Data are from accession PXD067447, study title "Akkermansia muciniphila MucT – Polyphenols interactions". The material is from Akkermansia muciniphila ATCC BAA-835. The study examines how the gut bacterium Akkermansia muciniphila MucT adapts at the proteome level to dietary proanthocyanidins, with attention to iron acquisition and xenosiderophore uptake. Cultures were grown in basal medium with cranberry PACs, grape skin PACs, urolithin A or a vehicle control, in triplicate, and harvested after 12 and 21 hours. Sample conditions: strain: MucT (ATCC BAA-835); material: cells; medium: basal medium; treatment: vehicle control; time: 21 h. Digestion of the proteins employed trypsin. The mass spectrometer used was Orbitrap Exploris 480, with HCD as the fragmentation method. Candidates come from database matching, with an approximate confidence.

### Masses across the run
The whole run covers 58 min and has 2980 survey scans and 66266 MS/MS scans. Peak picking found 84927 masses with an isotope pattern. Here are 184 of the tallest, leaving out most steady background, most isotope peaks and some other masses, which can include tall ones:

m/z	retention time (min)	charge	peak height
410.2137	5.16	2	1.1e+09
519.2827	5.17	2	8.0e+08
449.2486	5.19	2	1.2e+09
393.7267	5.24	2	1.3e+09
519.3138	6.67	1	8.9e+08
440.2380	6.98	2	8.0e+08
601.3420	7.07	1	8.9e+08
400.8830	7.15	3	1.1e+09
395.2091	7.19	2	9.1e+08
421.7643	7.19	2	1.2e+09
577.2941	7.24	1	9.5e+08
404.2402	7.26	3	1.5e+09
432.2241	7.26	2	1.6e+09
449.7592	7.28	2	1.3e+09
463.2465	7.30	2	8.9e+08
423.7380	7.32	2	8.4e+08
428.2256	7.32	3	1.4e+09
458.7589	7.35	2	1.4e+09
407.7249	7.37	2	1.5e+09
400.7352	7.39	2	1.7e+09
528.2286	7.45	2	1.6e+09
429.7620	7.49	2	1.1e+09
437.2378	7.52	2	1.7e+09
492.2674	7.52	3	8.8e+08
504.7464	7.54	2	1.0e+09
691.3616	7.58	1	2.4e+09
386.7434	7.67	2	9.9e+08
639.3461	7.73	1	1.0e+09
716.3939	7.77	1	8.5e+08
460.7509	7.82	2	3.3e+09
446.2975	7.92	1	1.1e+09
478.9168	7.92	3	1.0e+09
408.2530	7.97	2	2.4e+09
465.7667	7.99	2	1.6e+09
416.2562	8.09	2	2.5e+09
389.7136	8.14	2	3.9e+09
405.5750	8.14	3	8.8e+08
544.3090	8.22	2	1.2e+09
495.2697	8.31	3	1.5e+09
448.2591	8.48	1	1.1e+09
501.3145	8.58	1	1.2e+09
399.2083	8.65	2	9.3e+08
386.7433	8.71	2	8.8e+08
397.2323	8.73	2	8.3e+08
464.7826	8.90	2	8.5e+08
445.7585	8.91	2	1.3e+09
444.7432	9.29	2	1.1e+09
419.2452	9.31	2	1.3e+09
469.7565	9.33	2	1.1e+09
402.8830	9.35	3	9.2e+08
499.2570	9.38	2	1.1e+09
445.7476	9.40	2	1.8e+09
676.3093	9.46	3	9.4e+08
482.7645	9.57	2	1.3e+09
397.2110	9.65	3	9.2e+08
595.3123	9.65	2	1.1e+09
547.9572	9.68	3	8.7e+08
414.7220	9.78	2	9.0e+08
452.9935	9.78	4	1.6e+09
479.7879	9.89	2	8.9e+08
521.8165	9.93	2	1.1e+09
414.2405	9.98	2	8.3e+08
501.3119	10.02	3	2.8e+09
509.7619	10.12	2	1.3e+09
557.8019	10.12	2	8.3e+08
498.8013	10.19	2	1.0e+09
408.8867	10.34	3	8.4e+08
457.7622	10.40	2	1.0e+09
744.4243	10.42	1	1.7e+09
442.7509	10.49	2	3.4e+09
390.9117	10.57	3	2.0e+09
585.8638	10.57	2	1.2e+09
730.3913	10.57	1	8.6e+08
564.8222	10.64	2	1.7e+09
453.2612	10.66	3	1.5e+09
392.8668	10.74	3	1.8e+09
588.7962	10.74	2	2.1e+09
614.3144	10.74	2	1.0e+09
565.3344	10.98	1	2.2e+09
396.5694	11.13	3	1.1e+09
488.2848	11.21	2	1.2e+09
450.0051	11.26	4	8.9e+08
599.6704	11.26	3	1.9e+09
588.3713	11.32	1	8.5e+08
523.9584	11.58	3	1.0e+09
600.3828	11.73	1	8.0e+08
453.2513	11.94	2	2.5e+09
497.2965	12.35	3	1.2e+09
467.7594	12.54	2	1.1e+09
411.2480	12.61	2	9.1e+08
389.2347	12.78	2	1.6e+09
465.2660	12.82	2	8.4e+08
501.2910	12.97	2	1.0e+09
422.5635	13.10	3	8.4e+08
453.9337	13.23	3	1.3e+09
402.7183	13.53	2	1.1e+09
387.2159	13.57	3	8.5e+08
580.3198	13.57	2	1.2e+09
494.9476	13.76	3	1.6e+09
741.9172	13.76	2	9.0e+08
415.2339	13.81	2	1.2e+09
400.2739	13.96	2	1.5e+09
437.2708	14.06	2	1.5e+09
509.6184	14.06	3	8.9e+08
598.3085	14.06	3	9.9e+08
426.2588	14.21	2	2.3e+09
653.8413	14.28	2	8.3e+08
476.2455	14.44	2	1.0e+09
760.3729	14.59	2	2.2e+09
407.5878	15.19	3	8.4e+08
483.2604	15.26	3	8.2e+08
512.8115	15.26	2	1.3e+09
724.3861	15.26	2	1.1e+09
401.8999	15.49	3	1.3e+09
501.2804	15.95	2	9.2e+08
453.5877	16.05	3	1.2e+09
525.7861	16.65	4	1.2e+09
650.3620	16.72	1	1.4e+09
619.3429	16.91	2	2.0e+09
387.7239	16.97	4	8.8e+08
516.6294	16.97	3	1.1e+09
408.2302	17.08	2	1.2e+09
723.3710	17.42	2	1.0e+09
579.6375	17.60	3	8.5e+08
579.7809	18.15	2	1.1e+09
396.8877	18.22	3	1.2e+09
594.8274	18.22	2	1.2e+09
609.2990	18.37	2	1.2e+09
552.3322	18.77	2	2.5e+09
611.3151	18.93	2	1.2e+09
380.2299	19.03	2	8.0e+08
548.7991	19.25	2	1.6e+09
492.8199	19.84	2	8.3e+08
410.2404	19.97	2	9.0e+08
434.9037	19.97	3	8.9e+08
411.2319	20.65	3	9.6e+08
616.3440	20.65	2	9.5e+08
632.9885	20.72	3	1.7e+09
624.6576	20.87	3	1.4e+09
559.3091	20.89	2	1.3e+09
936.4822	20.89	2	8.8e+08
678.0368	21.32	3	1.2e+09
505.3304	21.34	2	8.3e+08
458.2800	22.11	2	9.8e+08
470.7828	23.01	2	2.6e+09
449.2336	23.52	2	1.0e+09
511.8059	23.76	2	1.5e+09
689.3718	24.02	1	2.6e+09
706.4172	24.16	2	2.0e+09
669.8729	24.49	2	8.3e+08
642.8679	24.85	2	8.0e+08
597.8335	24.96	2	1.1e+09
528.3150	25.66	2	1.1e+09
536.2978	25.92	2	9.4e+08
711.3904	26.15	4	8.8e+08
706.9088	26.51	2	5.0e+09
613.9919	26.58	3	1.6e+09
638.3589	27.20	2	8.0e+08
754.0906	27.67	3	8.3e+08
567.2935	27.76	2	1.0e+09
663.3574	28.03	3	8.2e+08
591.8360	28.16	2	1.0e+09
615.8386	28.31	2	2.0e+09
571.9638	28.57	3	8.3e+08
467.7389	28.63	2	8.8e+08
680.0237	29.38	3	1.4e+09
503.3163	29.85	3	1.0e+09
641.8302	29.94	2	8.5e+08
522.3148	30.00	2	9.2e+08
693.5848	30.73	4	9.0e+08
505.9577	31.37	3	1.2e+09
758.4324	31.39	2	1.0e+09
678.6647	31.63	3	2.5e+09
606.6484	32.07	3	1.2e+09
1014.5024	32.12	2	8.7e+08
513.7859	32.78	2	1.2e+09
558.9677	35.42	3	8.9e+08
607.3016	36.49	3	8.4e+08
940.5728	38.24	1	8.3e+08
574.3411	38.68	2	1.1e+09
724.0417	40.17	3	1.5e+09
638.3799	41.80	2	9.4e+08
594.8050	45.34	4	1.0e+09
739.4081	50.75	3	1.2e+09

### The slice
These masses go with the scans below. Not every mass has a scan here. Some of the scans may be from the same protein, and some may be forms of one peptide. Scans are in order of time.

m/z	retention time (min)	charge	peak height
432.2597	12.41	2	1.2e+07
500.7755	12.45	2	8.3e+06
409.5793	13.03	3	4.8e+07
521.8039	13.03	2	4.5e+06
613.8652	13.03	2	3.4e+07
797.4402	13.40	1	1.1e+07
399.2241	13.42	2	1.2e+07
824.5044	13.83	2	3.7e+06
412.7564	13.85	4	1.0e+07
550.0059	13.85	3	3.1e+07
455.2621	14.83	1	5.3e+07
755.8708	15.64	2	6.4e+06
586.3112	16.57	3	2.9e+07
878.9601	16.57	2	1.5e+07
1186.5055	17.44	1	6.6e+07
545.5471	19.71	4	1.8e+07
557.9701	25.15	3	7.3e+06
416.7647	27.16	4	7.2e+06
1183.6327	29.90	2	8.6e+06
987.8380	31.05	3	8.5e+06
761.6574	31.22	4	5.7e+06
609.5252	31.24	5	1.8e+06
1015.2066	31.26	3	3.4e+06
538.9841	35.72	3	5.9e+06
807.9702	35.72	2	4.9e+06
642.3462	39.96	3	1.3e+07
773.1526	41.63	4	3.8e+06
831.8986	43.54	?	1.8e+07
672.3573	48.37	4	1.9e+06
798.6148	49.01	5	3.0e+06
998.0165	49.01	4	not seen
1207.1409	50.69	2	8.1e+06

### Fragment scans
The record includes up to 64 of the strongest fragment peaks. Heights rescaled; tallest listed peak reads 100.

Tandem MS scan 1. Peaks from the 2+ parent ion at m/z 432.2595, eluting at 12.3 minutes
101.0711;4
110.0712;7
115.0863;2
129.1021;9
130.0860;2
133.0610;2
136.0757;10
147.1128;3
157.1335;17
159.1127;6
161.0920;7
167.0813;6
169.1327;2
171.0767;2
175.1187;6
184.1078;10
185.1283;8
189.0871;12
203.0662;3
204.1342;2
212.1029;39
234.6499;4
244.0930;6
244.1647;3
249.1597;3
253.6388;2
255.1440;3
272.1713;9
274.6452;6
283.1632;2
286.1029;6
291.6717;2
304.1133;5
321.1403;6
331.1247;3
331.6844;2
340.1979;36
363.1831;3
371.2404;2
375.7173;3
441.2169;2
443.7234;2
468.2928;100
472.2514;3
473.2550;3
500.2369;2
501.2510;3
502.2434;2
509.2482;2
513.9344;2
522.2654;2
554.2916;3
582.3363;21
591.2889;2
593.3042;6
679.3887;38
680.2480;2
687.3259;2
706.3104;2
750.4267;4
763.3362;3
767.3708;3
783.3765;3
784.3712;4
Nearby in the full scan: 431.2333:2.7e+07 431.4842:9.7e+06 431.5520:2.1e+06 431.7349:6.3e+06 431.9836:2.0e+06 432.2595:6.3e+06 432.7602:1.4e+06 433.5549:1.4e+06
Putative peptide: IAPNPVPR
Posterior probability: 0.99
Fragment assignments: 157.1335 -> a2+, 175.1187 -> y1+, 184.1078 -> PN-CO internal, 185.1283 -> b2+, 212.1029 -> PN internal, 234.6499 -> y4++, 255.1440 -> y2-NH3+, 272.1713 -> y2+, 291.6717 -> y5++, 331.6844 -> y6-NH3++, 340.1979 -> y6++, 371.2404 -> y3+, 375.7173 -> y7++, 468.2928 -> y4+, 582.3363 -> y5+, 679.3887 -> y6+, 750.4267 -> y7+

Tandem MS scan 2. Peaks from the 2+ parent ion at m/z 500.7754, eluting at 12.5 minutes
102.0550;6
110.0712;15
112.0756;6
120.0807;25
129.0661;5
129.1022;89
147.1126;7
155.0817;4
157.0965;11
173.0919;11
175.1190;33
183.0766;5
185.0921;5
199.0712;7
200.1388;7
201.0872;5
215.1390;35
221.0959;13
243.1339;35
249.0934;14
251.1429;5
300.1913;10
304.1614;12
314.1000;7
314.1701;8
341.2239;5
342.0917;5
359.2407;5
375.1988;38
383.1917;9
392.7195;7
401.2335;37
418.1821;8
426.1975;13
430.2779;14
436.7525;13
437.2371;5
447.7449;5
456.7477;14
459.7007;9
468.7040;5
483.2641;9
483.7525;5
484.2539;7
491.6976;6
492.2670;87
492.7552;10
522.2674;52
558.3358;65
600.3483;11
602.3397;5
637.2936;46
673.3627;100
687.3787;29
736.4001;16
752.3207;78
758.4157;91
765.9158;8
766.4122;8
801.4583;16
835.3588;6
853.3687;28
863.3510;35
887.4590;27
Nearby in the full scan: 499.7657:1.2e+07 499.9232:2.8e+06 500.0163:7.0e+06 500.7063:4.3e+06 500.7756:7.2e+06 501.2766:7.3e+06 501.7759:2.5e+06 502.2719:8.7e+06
Putative peptide: IEASVPAGTR
Posterior probability: 0.99
Fragment assignments: 102.0550 -> imm(E), 175.1190 -> y1+, 215.1390 -> a2+, 243.1339 -> b2+, 251.1429 -> y5++, 314.1701 -> b3+, 383.1917 -> b4-H2O+, 483.2641 -> y5-H2O+, 484.2539 -> y5-NH3+, 492.2670 -> precursor-NH3++, 600.3483 -> y6+, 687.3787 -> y7+, 758.4157 -> y8+, 887.4590 -> y9+
Further peaks fit a co-eluting peptide: M(+15.99)TDDFAER, 2+, precursor 500.71. Ions: 304.1614 -> y2+, 375.1988 -> y3+, 522.2674 -> y4+, 637.2936 -> y5+, 752.3207 -> y6+, 853.3687 -> y7+

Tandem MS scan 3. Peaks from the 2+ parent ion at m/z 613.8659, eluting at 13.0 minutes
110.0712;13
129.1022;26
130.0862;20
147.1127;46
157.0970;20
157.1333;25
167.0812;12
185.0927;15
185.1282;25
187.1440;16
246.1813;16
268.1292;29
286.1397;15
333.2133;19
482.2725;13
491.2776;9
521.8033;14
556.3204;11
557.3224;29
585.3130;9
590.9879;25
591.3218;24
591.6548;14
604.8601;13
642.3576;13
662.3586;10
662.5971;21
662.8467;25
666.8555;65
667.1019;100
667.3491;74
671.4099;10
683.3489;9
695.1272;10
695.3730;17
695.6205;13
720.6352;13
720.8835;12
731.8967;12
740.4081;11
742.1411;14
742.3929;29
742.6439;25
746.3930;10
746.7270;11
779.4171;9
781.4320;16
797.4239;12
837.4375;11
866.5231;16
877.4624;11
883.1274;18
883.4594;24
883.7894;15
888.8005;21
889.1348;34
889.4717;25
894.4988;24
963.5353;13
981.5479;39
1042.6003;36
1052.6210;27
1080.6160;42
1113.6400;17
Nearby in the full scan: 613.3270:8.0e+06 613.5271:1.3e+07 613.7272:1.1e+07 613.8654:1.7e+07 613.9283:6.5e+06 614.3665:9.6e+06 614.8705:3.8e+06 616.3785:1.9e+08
Putative peptide: LAGSARPQISVK
Posterior probability: 0.99
Fragment assignments: 129.1022 -> y1-H2O+, 130.0862 -> y1-NH3+, 147.1127 -> y1+, 157.1333 -> a2+, 185.1282 -> b2+, 246.1813 -> y2+, 333.2133 -> y3+, 482.2725 -> b10-H2O++, 491.2776 -> b10++, 521.8033 -> y10++, 556.3204 -> b6+, 557.3224 -> y11++, 604.8601 -> precursor-H2O++, 671.4099 -> y6+, 781.4320 -> b8+, 963.5353 -> b10-H2O+, 981.5479 -> b10+, 1042.6003 -> y10+, 1052.6210 -> a11+, 1080.6160 -> b11+, 1113.6400 -> y11+

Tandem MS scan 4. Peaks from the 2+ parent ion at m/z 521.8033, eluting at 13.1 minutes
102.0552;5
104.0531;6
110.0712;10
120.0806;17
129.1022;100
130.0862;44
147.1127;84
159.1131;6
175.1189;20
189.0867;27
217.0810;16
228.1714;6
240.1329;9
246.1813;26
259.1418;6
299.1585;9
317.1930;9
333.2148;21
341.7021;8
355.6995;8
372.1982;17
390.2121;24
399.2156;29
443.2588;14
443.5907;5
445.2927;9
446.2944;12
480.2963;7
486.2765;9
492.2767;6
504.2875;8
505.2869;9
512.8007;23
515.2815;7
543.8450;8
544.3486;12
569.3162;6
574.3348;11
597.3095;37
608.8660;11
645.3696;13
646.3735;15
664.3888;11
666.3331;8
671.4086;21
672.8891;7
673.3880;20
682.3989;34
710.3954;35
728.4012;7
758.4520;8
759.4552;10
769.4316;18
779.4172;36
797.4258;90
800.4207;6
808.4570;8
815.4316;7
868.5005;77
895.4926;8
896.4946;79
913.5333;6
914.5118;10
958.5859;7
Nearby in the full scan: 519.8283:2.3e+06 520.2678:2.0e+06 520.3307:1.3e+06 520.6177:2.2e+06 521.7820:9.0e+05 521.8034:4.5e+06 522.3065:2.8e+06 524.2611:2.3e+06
Against scan 3, the neutral mass is about 184.13 Da lighter. The two peak together, so the shorter may have broken off the longer in the ion source. The peaks in common include that scan's y1+, y2+, y3+ and y6+. Shifted by that mass, divided by the ion's charge: that scan's b6+ to 372.1982 (b4+ here), b8+ to 597.3095 (b6+ here), b10+ to 797.4258 (b8+ here), b10++ to 399.2156 (b8++ here), b11+ to 896.4946 (b9+ here).
Putative peptide: GSARPQISVK
Posterior probability: 0.99
Fragment assignments: 129.1022 -> y1-H2O+, 130.0862 -> y1-NH3+, 147.1127 -> y1+, 228.1714 -> y2-H2O+, 246.1813 -> y2+, 299.1585 -> b6++, 333.2148 -> y3+, 355.6995 -> b7++, 372.1982 -> b4+, 390.2121 -> b8-H2O++, 399.2156 -> b8++, 446.2944 -> y4+, 512.8007 -> precursor-H2O++, 569.3162 -> a6+, 597.3095 -> b6+, 671.4086 -> y6+, 682.3989 -> a7+, 710.3954 -> b7+, 769.4316 -> a8+, 779.4172 -> b8-H2O+, 797.4258 -> b8+, 868.5005 -> a9+, 896.4946 -> b9+

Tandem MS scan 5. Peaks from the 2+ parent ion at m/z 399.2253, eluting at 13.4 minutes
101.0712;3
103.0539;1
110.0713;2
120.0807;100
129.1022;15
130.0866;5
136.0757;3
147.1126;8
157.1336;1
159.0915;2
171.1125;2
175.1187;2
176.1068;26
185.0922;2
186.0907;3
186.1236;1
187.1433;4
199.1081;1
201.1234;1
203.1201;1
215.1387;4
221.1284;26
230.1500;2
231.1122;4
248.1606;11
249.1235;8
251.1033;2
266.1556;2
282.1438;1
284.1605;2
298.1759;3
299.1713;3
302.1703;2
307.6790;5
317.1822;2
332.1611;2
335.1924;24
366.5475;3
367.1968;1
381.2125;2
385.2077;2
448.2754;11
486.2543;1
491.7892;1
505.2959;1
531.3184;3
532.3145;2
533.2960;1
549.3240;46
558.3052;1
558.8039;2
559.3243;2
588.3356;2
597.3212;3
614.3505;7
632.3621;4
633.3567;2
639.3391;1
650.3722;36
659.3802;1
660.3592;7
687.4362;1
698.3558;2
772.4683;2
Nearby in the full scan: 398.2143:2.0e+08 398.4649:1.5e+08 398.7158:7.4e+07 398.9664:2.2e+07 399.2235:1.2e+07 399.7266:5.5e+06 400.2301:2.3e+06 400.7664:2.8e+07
Putative peptide: FTTLSTK
Posterior probability: 0.99
Fragment assignments: 120.0807 -> imm(F), 129.1022 -> y1-H2O+, 130.0866 -> y1-NH3+, 147.1126 -> y1+, 187.1433 -> TL-CO internal, 201.1234 -> LS internal, 215.1387 -> TL internal, 221.1284 -> a2+, 230.1500 -> y2-H2O+, 231.1122 -> b2-H2O+, 248.1606 -> y2+, 249.1235 -> b2+, 284.1605 -> TLS-H2O internal, 302.1703 -> TLS internal, 317.1822 -> y3-H2O+, 332.1611 -> b3-H2O+, 335.1924 -> y3+, 448.2754 -> y4+, 531.3184 -> y5-H2O+, 549.3240 -> y5+, 632.3621 -> y6-H2O+, 650.3722 -> y6+

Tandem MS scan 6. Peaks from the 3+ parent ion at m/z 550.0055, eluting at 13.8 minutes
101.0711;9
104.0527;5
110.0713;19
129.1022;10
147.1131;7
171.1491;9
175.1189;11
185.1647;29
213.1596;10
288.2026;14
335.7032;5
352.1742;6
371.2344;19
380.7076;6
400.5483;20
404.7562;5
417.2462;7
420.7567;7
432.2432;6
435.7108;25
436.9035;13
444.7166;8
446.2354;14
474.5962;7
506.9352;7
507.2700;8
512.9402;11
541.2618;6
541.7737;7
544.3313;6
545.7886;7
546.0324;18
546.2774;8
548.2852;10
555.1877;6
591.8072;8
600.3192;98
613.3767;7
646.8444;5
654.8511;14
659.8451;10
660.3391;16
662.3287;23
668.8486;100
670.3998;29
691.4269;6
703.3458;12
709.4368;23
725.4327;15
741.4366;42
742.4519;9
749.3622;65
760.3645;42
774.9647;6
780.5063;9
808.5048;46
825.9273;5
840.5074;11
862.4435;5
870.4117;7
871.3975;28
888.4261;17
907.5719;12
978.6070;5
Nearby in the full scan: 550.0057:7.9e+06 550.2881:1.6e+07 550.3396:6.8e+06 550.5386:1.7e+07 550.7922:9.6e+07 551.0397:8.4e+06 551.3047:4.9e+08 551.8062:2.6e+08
Putative peptide: VVVRPASVVAGNKPVR
Posterior probability: 0.99
Fragment assignments: 171.1491 -> a2+, 175.1189 -> y1+, 335.7032 -> y6++, 404.7562 -> b8++, 420.7567 -> y8++, 544.3313 -> precursor-NH3+++, 613.3767 -> y5+, 670.3998 -> y6+, 691.4269 -> b7-H2O+, 709.4368 -> b7+, 725.4327 -> y14++, 741.4366 -> y7+, 774.9647 -> y15++, 780.5063 -> a8+, 808.5048 -> b8+, 840.5074 -> y8+, 907.5719 -> b9+, 978.6070 -> b10+
Further peaks fit a co-eluting peptide: KRVSQMTRPDHISNMEIR, 4+, precursor 550.29. Ions: 288.2026 -> y2+, 417.2462 -> y3+, 548.2852 -> y4+, 662.3287 -> y5+, 749.3622 -> y6+, 862.4435 -> y7+

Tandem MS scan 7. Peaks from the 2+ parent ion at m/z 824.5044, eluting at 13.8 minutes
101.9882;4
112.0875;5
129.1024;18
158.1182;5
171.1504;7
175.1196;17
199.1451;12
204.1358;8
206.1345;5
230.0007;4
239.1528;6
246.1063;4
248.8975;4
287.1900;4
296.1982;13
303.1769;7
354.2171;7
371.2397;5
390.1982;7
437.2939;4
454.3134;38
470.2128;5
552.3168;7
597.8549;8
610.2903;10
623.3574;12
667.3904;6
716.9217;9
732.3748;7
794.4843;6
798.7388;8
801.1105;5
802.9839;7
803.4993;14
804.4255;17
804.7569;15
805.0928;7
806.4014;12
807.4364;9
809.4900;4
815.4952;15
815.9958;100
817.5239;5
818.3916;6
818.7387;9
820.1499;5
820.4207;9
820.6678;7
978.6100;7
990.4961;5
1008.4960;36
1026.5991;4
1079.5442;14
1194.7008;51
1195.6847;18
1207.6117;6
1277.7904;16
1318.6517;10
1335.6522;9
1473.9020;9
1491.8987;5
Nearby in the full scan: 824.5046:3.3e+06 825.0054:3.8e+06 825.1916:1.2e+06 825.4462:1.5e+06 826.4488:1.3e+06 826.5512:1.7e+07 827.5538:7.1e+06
Putative peptide: VVVRPASVVAGNKPVR
Posterior probability: 0.90
Fragment assignments: 112.0875 -> imm(R-NH3), 171.1504 -> a2+, 175.1196 -> y1+, 199.1451 -> b2+, 354.2171 -> y3-NH3+, 371.2397 -> y3+, 437.2939 -> b4-NH3+, 454.3134 -> b4+, 597.8549 -> y12++, 667.3904 -> y13-NH3++, 716.9217 -> y14-NH3++, 815.4952 -> precursor-H2O++, 815.9958 -> precursor-NH3++, 978.6100 -> b10+, 1026.5991 -> y10+, 1194.7008 -> y12+, 1277.7904 -> b13+, 1473.9020 -> b15+

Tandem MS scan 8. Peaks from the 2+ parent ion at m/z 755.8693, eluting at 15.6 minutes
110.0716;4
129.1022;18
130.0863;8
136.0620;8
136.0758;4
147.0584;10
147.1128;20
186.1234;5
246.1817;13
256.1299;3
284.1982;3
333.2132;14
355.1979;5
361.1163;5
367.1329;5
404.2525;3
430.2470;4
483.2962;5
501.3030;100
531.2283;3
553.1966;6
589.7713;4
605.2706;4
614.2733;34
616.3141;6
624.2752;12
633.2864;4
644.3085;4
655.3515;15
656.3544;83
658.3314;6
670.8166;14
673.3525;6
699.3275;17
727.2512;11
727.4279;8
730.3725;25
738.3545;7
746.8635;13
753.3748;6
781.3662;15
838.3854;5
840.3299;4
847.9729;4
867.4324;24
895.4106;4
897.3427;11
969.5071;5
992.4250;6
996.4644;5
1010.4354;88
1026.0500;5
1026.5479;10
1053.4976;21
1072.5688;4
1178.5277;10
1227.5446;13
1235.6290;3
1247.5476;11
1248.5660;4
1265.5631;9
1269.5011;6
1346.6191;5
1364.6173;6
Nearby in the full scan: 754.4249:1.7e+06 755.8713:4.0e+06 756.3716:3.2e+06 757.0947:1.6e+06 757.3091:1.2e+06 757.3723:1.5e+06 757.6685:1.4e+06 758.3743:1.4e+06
Putative peptide: no reliable match

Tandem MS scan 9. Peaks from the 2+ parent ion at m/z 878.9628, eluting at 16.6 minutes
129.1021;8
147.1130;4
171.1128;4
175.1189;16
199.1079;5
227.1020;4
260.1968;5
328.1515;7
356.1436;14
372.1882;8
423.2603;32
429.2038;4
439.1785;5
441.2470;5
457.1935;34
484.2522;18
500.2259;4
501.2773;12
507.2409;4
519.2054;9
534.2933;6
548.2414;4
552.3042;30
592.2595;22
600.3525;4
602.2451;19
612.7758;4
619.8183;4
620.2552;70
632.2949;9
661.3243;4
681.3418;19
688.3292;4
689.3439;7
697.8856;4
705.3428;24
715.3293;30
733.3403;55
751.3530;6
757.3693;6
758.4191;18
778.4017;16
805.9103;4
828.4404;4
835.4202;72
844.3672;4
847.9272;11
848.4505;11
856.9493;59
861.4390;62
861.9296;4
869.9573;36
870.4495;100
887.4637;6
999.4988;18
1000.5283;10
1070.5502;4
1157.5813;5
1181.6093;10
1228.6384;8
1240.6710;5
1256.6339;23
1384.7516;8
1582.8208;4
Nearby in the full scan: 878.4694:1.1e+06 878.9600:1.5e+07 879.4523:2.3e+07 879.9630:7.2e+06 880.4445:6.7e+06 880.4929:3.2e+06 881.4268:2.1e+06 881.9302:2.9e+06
Relative to scan 2, this peptide measures about 756.37 Da heavier. Shared peaks include scan 2's y1+, y6+, y8+ and y9+. Moved by the same mass: that scan's b2+ to 999.4988 (b9+ here), b3+ to 1070.5502 (b10+ here).
Putative peptide: TGGFHTRIEASVPAGTR
Posterior probability: 0.99
Fragment assignments: 175.1189 -> y1+, 484.2522 -> y5-NH3+, 500.2259 -> b5+, 501.2773 -> y5+, 600.3525 -> y6+, 619.8183 -> b12-H2O++, 697.8856 -> y13++, 757.3693 -> b7+, 758.4191 -> y8+, 828.4404 -> y16++, 869.9573 -> precursor-H2O++, 870.4495 -> b8+, 887.4637 -> y9+, 999.4988 -> b9+, 1000.5283 -> y10+, 1070.5502 -> b10+, 1157.5813 -> b11+, 1240.6710 -> y12-NH3+, 1256.6339 -> b12+, 1582.8208 -> b16+

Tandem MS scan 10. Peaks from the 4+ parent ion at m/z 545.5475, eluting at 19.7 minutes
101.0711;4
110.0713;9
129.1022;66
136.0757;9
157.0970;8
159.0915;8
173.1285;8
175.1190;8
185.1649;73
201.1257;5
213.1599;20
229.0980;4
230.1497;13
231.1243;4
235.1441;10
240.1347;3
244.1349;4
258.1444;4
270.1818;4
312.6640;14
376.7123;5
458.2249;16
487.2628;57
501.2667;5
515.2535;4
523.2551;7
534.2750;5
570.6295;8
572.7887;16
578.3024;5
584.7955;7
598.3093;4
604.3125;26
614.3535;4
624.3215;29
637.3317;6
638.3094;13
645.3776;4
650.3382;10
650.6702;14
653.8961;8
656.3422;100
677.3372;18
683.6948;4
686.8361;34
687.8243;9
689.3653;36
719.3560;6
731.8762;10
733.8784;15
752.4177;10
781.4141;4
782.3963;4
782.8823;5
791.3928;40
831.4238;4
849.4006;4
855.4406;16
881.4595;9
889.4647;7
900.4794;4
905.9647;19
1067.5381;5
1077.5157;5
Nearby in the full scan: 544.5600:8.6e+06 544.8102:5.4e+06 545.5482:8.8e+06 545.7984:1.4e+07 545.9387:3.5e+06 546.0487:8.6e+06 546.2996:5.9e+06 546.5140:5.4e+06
Putative peptide: IVGVTKDLGQTWEKHPTNR
Posterior probability: 0.99
Fragment assignments: 101.0711 -> imm(Q), 110.0713 -> imm(H), 129.1022 -> VG-CO internal, 157.0970 -> VG internal, 159.0915 -> imm(W), 173.1285 -> VT-CO internal, 175.1190 -> y1+, 185.1649 -> a2+, 201.1257 -> VT internal, 213.1599 -> b2+, 230.1497 -> TK internal, 240.1347 -> EK-H2O internal, 244.1349 -> y4++, 258.1444 -> EK internal, 270.1818 -> b3+, 312.6640 -> y5++, 376.7123 -> y6++, 487.2628 -> y4+, 534.2750 -> y8++, 570.6295 -> y14+++, 584.7955 -> y9++, 604.3125 -> y15+++, 624.3215 -> y5+, 637.3317 -> y16+++, 656.3422 -> y17+++, 677.3372 -> y11++, 689.3653 -> y18+++, 733.8784 -> y12++, 752.4177 -> y6+, 782.8823 -> y13-NH3++, 791.3928 -> y13++, 855.4406 -> y14++, 881.4595 -> y7+, 905.9647 -> y15++, 1067.5381 -> y8+

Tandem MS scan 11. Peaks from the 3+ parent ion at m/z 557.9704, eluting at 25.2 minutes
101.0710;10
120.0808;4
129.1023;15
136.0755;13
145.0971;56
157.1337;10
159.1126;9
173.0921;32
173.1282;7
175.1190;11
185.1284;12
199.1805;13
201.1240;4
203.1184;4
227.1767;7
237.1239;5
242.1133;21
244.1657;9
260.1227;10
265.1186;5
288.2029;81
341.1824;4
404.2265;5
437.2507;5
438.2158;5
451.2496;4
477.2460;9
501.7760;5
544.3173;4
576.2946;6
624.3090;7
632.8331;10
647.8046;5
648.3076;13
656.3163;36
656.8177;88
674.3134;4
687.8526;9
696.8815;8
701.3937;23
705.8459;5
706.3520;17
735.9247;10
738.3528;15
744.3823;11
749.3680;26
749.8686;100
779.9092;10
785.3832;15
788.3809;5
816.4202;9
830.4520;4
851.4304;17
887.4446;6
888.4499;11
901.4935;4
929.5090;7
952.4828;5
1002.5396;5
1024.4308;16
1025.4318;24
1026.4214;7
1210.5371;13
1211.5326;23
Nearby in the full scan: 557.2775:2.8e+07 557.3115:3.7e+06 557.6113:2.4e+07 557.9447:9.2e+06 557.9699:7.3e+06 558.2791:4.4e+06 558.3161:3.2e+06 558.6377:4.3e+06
Putative peptide: IAIDDSKIDPSLGATR
Posterior probability: 0.90
Fragment assignments: 157.1337 -> a2+, 175.1190 -> y1+, 185.1284 -> b2+, 404.2265 -> y4+, 477.2460 -> b9-H2O++, 687.8526 -> y13++, 701.3937 -> y7+, 744.3823 -> y14++, 779.9092 -> y15++, 816.4202 -> y8+, 929.5090 -> y9+

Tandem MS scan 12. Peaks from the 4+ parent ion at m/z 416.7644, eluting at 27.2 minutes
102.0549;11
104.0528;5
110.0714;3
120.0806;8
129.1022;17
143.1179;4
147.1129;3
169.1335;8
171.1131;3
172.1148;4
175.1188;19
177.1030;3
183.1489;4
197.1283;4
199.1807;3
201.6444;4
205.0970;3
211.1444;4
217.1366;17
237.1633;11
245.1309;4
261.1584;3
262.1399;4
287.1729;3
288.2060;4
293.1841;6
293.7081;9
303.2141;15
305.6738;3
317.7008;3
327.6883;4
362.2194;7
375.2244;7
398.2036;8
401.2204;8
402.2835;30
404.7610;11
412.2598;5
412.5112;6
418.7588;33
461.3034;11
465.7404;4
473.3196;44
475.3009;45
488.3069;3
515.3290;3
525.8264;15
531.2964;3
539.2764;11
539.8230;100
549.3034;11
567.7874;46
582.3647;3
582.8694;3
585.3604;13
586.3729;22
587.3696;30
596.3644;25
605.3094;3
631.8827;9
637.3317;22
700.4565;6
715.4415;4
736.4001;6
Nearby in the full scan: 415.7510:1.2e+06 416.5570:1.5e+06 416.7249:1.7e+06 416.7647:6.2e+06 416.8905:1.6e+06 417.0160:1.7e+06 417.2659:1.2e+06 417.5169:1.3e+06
Putative peptide: no reliable match

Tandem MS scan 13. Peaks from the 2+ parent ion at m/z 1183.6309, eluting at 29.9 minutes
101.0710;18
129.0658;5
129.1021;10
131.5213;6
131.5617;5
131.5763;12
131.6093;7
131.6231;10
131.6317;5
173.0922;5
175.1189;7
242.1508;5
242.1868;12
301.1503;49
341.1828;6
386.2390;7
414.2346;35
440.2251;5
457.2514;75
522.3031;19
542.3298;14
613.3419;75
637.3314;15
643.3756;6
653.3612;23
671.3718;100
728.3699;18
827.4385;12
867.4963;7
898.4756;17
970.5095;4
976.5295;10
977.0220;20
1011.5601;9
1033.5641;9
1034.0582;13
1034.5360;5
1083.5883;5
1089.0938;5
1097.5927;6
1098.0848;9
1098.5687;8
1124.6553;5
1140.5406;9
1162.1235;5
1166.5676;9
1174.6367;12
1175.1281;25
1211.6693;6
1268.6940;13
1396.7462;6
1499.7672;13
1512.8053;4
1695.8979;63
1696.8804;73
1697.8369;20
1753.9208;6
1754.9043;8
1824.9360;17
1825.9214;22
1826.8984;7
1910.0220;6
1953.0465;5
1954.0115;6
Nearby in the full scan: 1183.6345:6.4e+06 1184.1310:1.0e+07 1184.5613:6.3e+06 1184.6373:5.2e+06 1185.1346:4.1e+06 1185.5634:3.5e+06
Putative peptide: TAQLKEPVCQGSLLAVDGVPGAGR
Posterior probability: 0.99
Fragment assignments: 101.0710 -> imm(Q), 129.0658 -> GA internal, 173.0922 -> b2+, 175.1189 -> y1+, 242.1508 -> QL internal, 242.1868 -> LK internal, 301.1503 -> b3+, 386.2390 -> a4+, 414.2346 -> b4+, 440.2251 -> y5-NH3+, 457.2514 -> y5+, 542.3298 -> b5+, 613.3419 -> y7+, 643.3756 -> a6+, 653.3612 -> b6-H2O+, 671.3718 -> b6+, 728.3699 -> y8+, 827.4385 -> y9+, 867.4963 -> b8+, 898.4756 -> y10+, 970.5095 -> b9+, 977.0220 -> y20++, 1011.5601 -> y11+, 1033.5641 -> y21++, 1034.0582 -> y21++ isotope, 1089.0938 -> y22-NH3++, 1097.5927 -> y22++, 1098.0848 -> y22++ isotope, 1098.5687 -> b10+, 1124.6553 -> y12+, 1174.6367 -> precursor-H2O++, 1175.1281 -> precursor-NH3++, 1211.6693 -> y13+, 1268.6940 -> y14+, 1396.7462 -> y15+, 1499.7672 -> y16+, 1695.8979 -> y18+, 1753.9208 -> b17+, 1824.9360 -> y19+, 1910.0220 -> b19+, 1953.0465 -> y20+

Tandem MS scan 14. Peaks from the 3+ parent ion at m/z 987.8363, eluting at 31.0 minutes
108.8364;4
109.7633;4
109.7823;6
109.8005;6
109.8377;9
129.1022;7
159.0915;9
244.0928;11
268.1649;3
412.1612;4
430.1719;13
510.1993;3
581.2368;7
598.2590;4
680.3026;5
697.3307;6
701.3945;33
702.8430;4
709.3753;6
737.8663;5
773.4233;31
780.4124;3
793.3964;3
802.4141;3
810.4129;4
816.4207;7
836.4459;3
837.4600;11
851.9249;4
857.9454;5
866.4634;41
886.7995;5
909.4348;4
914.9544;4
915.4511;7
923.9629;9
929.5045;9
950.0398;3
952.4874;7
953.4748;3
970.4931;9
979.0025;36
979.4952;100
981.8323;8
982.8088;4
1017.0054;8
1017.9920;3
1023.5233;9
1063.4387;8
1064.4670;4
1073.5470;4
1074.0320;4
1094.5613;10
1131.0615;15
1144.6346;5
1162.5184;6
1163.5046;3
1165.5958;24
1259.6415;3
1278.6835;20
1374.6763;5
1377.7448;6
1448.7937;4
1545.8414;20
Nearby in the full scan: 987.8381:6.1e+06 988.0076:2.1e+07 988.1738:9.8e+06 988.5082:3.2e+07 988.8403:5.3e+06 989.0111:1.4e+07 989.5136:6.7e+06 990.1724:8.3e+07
Against scan 11, this peptide measures about 1289.60 Da heavier. The peaks in common include that scan's y7+, y8+ and y9+.
Putative peptide: STDGGRTWSDVKIAIDDSKIDPSLGATR
Posterior probability: 0.90
Fragment assignments: 159.0915 -> imm(W), 701.3945 -> y7+, 737.8663 -> b14++, 816.4207 -> y8+, 836.4459 -> y16++, 851.9249 -> b16++, 886.7995 -> y25+++, 909.4348 -> b17++, 929.5045 -> y9+, 950.0398 -> y18++, 981.8323 -> precursor-H2O+++, 1017.0054 -> b19++, 1063.4387 -> b10+, 1073.5470 -> b20++, 1131.0615 -> b21++, 1144.6346 -> y11+, 1162.5184 -> b11+, 1259.6415 -> y12+, 1374.6763 -> y13+
Further peaks fit a co-eluting peptide: QDWPAVIAAADKYRENK, 2+, precursor 988.01. Ions: 244.0928 -> b2+, 430.1719 -> b3+, 598.2590 -> b5+, 697.3307 -> b6+, 810.4129 -> b7+, 837.4600 -> y6+, 952.4874 -> b9+, 1023.5233 -> b10+, 1094.5613 -> y9+, 1165.5958 -> y10+, 1278.6835 -> y11+, 1377.7448 -> y12+, 1448.7937 -> y13+, 1545.8414 -> y14+

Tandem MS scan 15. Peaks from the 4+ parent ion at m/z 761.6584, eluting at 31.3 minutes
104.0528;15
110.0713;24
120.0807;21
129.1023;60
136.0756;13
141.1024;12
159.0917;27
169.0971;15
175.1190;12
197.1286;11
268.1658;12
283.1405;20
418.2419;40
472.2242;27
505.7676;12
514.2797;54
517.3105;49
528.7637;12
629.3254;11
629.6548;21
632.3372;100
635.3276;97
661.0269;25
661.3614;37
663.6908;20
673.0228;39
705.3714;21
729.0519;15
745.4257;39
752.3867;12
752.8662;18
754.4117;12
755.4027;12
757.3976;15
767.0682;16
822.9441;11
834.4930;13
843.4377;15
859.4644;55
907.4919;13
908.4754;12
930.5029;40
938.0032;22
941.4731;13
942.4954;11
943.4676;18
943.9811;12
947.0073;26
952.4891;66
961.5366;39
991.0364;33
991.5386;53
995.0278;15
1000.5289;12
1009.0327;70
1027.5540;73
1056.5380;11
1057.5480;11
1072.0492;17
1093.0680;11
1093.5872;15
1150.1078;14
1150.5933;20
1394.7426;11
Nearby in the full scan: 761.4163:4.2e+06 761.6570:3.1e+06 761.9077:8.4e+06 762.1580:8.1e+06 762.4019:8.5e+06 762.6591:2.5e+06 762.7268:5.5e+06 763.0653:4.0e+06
Putative peptide: KGTLLAVYDIRYNHSGDLPANIDVGVSR
Posterior probability: 0.90
Fragment assignments: 110.0713 -> imm(H), 136.0756 -> imm(Y), 169.0971 -> b2-NH3+, 175.1190 -> y1+, 283.1405 -> PAN internal, 418.2419 -> y4+, 505.7676 -> y10-NH3++, 514.2797 -> y10++, 517.3105 -> y5+, 632.3372 -> y6+, 635.3276 -> b17+++, 673.0228 -> b18+++, 705.3714 -> b19+++, 729.0519 -> b20+++, 745.4257 -> y7+, 754.4117 -> b13++, 757.3976 -> precursor-NH3++++, 767.0682 -> b21+++, 822.9441 -> b14++, 859.4644 -> y8+, 930.5029 -> y9+, 943.9811 -> b17-NH3++, 952.4891 -> b17++, 961.5366 -> b9+, 1009.0327 -> b18++, 1027.5540 -> y10+, 1057.5480 -> b19++, 1093.0680 -> b20++

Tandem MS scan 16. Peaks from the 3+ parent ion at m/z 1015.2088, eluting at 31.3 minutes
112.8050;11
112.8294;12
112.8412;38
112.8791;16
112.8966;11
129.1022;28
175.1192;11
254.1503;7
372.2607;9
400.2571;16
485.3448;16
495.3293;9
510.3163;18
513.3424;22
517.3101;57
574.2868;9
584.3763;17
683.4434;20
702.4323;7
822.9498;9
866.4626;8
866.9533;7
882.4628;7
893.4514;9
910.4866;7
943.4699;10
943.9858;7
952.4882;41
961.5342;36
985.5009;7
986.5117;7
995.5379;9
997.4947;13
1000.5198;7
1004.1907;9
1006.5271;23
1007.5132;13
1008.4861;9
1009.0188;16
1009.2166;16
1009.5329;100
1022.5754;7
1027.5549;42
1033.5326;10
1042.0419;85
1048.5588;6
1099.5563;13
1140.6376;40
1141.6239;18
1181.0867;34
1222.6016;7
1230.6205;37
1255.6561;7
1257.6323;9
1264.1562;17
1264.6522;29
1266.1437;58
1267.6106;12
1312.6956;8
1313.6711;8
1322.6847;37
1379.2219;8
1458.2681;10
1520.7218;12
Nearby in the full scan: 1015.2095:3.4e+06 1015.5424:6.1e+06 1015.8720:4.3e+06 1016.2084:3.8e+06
Same neutral mass as scan 15, in a different charge state and at about the same time. Shared peaks include scan 15's b9+, b14++, b17++, b18++, y1+, y5+ and y10+.
Putative peptide: KGTLLAVYDIRYNHSGDLPANIDVGVSR
Posterior probability: 0.99
Fragment assignments: 175.1192 -> y1+, 372.2607 -> a4+, 400.2571 -> b4+, 485.3448 -> a5+, 495.3293 -> b5-H2O+, 513.3424 -> b5+, 517.3101 -> y5+, 584.3763 -> b6+, 683.4434 -> b7+, 822.9498 -> b14++, 866.4626 -> b15++, 943.4699 -> b17-H2O++, 943.9858 -> b17-NH3++, 952.4882 -> b17++, 961.5342 -> b9+, 985.5009 -> y18++, 1000.5198 -> b18-NH3++, 1009.0188 -> b18++, 1009.2166 -> precursor-H2O+++, 1009.5329 -> precursor-NH3+++, 1027.5549 -> y10+, 1033.5326 -> y19-NH3++, 1042.0419 -> y19++, 1048.5588 -> b19-H2O++, 1099.5563 -> y20++, 1140.6376 -> y11+, 1181.0867 -> y21++, 1230.6205 -> y22++, 1255.6561 -> y12+, 1257.6323 -> y23-NH3++, 1264.1562 -> b23++, 1264.6522 -> b23++ isotope, 1266.1437 -> y23++, 1312.6956 -> y13+, 1313.6711 -> b24++, 1322.6847 -> y24++, 1379.2219 -> y25++, 1458.2681 -> y27++

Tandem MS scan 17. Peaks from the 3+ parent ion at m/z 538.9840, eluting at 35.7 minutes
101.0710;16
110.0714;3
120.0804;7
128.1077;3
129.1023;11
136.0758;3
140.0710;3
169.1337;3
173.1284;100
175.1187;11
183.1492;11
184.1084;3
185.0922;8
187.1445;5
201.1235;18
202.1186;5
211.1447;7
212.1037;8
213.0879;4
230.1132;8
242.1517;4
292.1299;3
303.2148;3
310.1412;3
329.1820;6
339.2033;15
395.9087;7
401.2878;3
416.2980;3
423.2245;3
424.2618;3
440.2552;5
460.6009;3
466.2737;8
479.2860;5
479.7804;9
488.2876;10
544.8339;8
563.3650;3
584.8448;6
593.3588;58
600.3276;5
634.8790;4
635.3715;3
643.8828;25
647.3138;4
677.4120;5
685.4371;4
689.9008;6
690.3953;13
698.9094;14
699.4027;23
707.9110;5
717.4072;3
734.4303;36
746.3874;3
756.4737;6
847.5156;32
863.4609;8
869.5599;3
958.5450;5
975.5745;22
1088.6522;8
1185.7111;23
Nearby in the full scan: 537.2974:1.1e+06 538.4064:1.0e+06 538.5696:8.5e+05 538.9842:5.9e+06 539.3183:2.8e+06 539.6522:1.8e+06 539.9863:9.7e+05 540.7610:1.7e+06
Putative peptide: SIQTPLQLGNFLKR
Posterior probability: 0.99
Fragment assignments: 101.0710 -> imm(Q), 120.0804 -> imm(F), 173.1284 -> a2+, 175.1187 -> y1+, 183.1492 -> PL-CO internal, 201.1235 -> b2+, 202.1186 -> QT-CO internal, 211.1447 -> PL internal, 212.1037 -> QT-H2O internal, 230.1132 -> QT internal, 242.1517 -> IQ internal, 303.2148 -> y2+, 329.1820 -> b3+, 339.2033 -> PLQ internal, 416.2980 -> y3+, 424.2618 -> y7++, 479.7804 -> y8-NH3++, 488.2876 -> y8++, 544.8339 -> y9++, 563.3650 -> y4+, 584.8448 -> y10-NH3++, 593.3588 -> y10++, 634.8790 -> y11-H2O++, 635.3715 -> y11-NH3++, 643.8828 -> y11++, 677.4120 -> y5+, 698.9094 -> y12-H2O++, 699.4027 -> y12-NH3++, 707.9110 -> y12++, 717.4072 -> y6-NH3+, 734.4303 -> y6+, 847.5156 -> y7+, 958.5450 -> y8-NH3+, 975.5745 -> y8+, 1088.6522 -> y9+, 1185.7111 -> y10+

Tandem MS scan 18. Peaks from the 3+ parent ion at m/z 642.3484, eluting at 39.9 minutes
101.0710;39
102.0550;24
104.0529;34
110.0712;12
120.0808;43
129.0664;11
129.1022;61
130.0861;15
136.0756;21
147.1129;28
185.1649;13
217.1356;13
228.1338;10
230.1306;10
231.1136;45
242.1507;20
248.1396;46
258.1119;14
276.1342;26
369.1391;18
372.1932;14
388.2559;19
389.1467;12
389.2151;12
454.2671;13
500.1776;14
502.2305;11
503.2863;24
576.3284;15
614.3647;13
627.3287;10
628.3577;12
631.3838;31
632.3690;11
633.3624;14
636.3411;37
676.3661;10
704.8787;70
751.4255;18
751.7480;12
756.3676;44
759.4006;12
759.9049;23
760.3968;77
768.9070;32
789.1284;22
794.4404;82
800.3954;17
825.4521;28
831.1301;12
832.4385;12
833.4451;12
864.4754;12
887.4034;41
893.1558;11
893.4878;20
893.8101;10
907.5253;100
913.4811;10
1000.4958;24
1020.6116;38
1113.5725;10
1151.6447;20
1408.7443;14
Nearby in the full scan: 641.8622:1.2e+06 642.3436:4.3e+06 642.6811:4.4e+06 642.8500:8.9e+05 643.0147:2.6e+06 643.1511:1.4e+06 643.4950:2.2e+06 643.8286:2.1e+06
Putative peptide: QFIQGAEMILYKDLQK
Posterior probability: 0.99
Fragment assignments: 101.0710 -> a1+, 102.0550 -> imm(E), 104.0529 -> imm(M), 120.0808 -> imm(F), 129.0664 -> GA internal, 129.1022 -> y1-H2O+, 130.0861 -> y1-NH3+, 136.0756 -> imm(Y), 147.1129 -> y1+, 242.1507 -> IQ internal, 248.1396 -> a2+, 276.1342 -> b2+, 372.1932 -> b3-NH3+, 388.2559 -> y3+, 389.1467 -> GAEM internal, 389.2151 -> b3+, 454.2671 -> y7++, 503.2863 -> y4+, 576.3284 -> y9++, 627.3287 -> b6-H2O+, 631.3838 -> y5+, 636.3411 -> precursor-H2O+++, 676.3661 -> y11++, 704.8787 -> y12++, 756.3676 -> b7-H2O+, 759.9049 -> y13-H2O++, 768.9070 -> y13++, 794.4404 -> y6+, 825.4521 -> y14++, 887.4034 -> b8-H2O+, 907.5253 -> y7+, 1000.4958 -> b9-H2O+, 1020.6116 -> y8+, 1113.5725 -> b10-H2O+, 1151.6447 -> y9+, 1408.7443 -> y12+

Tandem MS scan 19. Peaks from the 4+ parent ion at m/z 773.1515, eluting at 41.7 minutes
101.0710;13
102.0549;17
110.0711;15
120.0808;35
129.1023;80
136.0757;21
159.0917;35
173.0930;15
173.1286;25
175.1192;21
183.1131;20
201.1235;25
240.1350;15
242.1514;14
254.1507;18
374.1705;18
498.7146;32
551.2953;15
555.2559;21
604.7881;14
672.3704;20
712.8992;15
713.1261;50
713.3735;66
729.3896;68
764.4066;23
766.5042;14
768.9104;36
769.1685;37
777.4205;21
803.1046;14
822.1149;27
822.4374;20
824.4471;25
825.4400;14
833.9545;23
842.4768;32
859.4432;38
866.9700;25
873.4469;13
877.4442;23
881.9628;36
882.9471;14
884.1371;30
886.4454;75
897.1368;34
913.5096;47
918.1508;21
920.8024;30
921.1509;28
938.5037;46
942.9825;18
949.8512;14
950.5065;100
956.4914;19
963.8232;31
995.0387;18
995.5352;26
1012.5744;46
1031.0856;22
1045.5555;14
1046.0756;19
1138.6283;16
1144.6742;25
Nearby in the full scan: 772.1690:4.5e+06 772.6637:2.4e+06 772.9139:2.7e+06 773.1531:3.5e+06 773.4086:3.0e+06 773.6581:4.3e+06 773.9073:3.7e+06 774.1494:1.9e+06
Putative peptide: LSAWAERWTGQAPFEFSIVAIGPNGEKK
Posterior probability: 0.90
Fragment assignments: 101.0710 -> imm(Q), 102.0549 -> imm(E), 120.0808 -> imm(F), 129.1023 -> y1-H2O+, 159.0917 -> imm(W), 173.1286 -> a2+, 183.1131 -> b2-H2O+, 201.1235 -> b2+, 242.1514 -> AIG internal, 254.1507 -> b3-H2O+, 374.1705 -> PFE internal, 672.3704 -> y6+, 729.3896 -> y7+, 825.4400 -> y8-NH3+, 842.4768 -> y8+, 866.9700 -> y16++, 913.5096 -> y9+, 963.8232 -> y26+++, 995.0387 -> y19++, 995.5352 -> y19++ isotope, 1012.5744 -> y10+, 1045.5555 -> y20++

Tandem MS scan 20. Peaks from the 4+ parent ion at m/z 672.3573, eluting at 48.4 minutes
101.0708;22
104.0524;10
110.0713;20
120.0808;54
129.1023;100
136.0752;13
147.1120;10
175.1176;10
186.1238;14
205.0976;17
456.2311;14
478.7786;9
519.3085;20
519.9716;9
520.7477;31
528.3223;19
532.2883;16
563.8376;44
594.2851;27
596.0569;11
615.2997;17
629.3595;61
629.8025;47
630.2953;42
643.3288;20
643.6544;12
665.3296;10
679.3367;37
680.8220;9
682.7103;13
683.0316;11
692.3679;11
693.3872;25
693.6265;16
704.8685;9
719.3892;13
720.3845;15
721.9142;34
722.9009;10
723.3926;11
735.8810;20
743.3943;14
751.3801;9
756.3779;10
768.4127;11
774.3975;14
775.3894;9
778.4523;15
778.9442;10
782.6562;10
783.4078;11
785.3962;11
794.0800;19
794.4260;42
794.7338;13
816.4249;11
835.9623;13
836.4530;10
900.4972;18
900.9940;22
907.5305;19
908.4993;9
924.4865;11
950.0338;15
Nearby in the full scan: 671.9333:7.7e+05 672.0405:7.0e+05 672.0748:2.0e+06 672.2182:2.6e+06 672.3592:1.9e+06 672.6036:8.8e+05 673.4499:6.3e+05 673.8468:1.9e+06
Putative peptide: FGTPDSRQFIQGAEMILYKDLQK with an M+1 precursor
Posterior probability: 0.35
Fragment assignments: 101.0708 -> imm(Q), 104.0524 -> imm(M), 120.0808 -> imm(F), 129.1023 -> y1-H2O+, 136.0752 -> imm(Y), 147.1120 -> y1+, 205.0976 -> b2+, 704.8685 -> y12++, 723.3926 -> y18+++, 794.0800 -> y20+++, 794.4260 -> y6+, 907.5305 -> y7+

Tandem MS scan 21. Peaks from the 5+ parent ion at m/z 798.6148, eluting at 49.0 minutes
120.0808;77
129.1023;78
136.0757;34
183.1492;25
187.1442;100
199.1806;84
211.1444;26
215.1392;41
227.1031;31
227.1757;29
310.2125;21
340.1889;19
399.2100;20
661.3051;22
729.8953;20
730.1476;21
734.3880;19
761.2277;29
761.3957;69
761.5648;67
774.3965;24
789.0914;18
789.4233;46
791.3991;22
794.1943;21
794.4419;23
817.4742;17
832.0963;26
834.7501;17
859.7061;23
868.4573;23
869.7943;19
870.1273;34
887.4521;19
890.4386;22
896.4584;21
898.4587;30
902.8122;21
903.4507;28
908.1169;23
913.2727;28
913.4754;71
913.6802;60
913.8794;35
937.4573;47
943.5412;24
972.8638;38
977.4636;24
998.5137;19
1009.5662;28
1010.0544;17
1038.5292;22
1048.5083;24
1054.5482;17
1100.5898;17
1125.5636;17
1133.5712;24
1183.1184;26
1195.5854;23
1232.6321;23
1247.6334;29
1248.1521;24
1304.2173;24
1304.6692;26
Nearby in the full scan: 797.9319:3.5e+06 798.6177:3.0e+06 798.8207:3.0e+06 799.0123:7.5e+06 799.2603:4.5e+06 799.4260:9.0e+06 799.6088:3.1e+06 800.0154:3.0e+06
Putative peptide: TISSSYGEFTPLVLEGTVLFQTKDKNPVYIFDHSR
Posterior probability: 0.90
Fragment assignments: 120.0808 -> imm(F), 136.0757 -> imm(Y), 187.1442 -> a2+, 215.1392 -> b2+, 310.2125 -> PLV internal, 399.2100 -> y3+, 661.3051 -> y5+, 774.3965 -> y6+, 789.0914 -> y20+++, 789.4233 -> y20+++ isotope, 832.0963 -> y21+++, 869.7943 -> y22+++, 870.1273 -> y22+++ isotope, 902.8122 -> y23+++, 937.4573 -> y7+, 972.8638 -> y25+++, 1054.5482 -> y17++, 1133.5712 -> y9+, 1183.1184 -> y20++, 1247.6334 -> y10+

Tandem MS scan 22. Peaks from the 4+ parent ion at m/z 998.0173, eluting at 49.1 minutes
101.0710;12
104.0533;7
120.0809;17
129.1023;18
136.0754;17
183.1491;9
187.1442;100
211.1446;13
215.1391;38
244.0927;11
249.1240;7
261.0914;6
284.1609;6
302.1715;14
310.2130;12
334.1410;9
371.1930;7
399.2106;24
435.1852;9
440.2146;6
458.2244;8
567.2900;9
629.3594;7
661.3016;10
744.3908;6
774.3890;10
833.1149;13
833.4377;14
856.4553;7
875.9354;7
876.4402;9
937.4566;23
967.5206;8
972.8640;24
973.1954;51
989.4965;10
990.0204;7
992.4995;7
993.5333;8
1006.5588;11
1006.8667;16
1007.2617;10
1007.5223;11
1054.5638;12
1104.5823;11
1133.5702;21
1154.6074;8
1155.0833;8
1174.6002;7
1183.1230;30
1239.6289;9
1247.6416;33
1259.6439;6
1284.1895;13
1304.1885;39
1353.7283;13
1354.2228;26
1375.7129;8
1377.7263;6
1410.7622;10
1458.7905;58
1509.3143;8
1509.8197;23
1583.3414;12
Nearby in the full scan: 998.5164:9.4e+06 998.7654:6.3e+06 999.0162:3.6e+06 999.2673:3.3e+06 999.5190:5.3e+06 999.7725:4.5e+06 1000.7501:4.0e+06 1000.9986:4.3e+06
Same neutral mass as scan 21, in a different charge state and at about the same time. The peaks in common include that scan's y5+, y6+, y7+, y9+, y10+, y17++, y20++ and y25+++.
Putative peptide: TISSSYGEFTPLVLEGTVLFQTKDKNPVYIFDHSR
Posterior probability: 0.90
Fragment assignments: 101.0710 -> imm(Q), 120.0809 -> imm(F), 136.0754 -> imm(Y), 183.1491 -> PL-CO internal, 187.1442 -> a2+, 211.1446 -> PL internal, 215.1391 -> b2+, 249.1240 -> FT internal, 284.1609 -> b3-H2O+, 302.1715 -> b3+, 310.2130 -> PLV internal, 334.1410 -> GEF internal, 371.1930 -> b4-H2O+, 399.2106 -> y3+, 458.2244 -> b5-H2O+, 567.2900 -> y9++, 661.3016 -> y5+, 774.3890 -> y6+, 937.4566 -> y7+, 972.8640 -> y25+++, 973.1954 -> y25+++ isotope, 989.4965 -> y16-NH3++, 1006.5588 -> y26+++, 1054.5638 -> y17++, 1133.5702 -> y9+, 1154.6074 -> y19++, 1174.6002 -> y20-NH3++, 1183.1230 -> y20++, 1247.6416 -> y10+, 1304.1885 -> y22++, 1353.7283 -> y23++, 1354.2228 -> y23++ isotope, 1375.7129 -> y11+, 1458.7905 -> y25++, 1509.3143 -> y26++, 1509.8197 -> y26++ isotope

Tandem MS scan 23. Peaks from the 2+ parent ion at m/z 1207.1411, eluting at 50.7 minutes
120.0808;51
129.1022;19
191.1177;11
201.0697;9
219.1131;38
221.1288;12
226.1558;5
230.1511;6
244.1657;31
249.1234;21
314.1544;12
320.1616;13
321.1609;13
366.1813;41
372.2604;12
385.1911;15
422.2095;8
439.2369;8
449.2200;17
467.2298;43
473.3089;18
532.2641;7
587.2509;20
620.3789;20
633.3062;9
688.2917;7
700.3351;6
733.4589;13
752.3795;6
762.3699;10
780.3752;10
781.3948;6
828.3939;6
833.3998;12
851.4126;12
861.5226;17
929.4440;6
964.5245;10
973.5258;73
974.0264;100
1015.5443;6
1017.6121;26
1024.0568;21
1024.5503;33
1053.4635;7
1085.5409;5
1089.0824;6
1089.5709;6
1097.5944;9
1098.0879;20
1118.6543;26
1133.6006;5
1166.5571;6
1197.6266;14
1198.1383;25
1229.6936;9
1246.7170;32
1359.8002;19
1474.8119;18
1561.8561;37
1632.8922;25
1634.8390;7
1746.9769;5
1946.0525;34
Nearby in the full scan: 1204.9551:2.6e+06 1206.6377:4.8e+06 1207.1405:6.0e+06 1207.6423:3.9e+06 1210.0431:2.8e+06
Putative peptide: unassigned

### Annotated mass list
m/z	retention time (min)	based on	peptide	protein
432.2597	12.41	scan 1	IAPNPVPR	NCAIR mutase (PurE)-related protein-like protein (B2ULM7)
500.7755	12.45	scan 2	IEASVPAGTR	exo-alpha-sialidase (B2UN42)
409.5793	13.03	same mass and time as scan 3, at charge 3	LAGSARPQISVK	exo-alpha-sialidase (B2UN42)
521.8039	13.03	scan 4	GSARPQISVK	exo-alpha-sialidase (B2UN42)
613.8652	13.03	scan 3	LAGSARPQISVK	exo-alpha-sialidase (B2UN42)
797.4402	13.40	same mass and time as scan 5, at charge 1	FTTLSTK	exo-alpha-sialidase (B2UN42)
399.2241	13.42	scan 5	FTTLSTK	exo-alpha-sialidase (B2UN42)
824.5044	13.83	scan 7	VVVRPASVVAGNKPVR	exo-alpha-sialidase (B2UN42)
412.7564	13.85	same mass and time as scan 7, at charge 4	VVVRPASVVAGNKPVR	exo-alpha-sialidase (B2UN42)
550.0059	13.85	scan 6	VVVRPASVVAGNKPVR	exo-alpha-sialidase (B2UN42)
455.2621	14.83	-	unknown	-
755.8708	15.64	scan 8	unknown	-
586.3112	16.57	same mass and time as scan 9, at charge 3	TGGFHTRIEASVPAGTR	exo-alpha-sialidase (B2UN42)
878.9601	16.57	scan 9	TGGFHTRIEASVPAGTR	exo-alpha-sialidase (B2UN42)
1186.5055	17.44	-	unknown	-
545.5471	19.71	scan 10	IVGVTKDLGQTWEKHPTNR	exo-alpha-sialidase (B2UN42)
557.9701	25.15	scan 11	IAIDDSKIDPSLGATR	exo-alpha-sialidase (B2UN42)
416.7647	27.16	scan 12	unknown	-
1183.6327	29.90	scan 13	TAQLKEPVCQGSLLAVDGVPGAGR	exo-alpha-sialidase (B2UN42)
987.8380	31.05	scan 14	STDGGRTWSDVKIAIDDSKIDPSLGATR	exo-alpha-sialidase (B2UN42)
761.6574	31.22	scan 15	KGTLLAVYDIRYNHSGDLPANIDVGVSR	exo-alpha-sialidase (B2UN42)
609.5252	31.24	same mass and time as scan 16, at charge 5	KGTLLAVYDIRYNHSGDLPANIDVGVSR	exo-alpha-sialidase (B2UN42)
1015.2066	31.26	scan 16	KGTLLAVYDIRYNHSGDLPANIDVGVSR	exo-alpha-sialidase (B2UN42)
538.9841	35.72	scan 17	SIQTPLQLGNFLKR	Putative cytochrome c (B2URF5)
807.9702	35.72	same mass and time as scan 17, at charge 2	SIQTPLQLGNFLKR	Putative cytochrome c (B2URF5)
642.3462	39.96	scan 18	QFIQGAEMILYKDLQK	Glycosyltransferase RgtA/B/C/D-like domain-containing protein (B2UMU9)
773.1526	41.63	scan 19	LSAWAERWTGQAPFEFSIVAIGPNGEKK	exo-alpha-sialidase (B2UN42)
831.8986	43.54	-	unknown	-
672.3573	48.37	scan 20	FGTPDSRQFIQGAEMILYKDLQK with an M+1 precursor (only a guess)	Glycosyltransferase RgtA/B/C/D-like domain-containing protein (B2UMU9), if the peptide is right
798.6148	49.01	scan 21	TISSSYGEFTPLVLEGTVLFQTKDKNPVYIFDHSR	Glycosyltransferase RgtA/B/C/D-like domain-containing protein (B2UMU9)
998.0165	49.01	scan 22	TISSSYGEFTPLVLEGTVLFQTKDKNPVYIFDHSR	Glycosyltransferase RgtA/B/C/D-like domain-containing protein (B2UMU9)
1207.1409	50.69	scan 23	unknown	-

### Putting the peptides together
- Scans 2, 3, 4, 5, 6, 7, 9, 10, 11, 13, 14, 15, 16 and 19: 12 peptides of exo-alpha-sialidase (Amuc_1835, B2UN42). These scans cover residues 30-36, 84-111, 120-136, 253-264, 292-307, 343-398 and 550-592 of its 674 residues.
- Scans 18, 21 and 22: 2 peptides of Glycosyltransferase RgtA/B/C/D-like domain-containing protein (Amuc_0313, B2UMU9). These scans cover residues 555-589 and 605-620 of its 625 residues. Scan 20 may belong here too.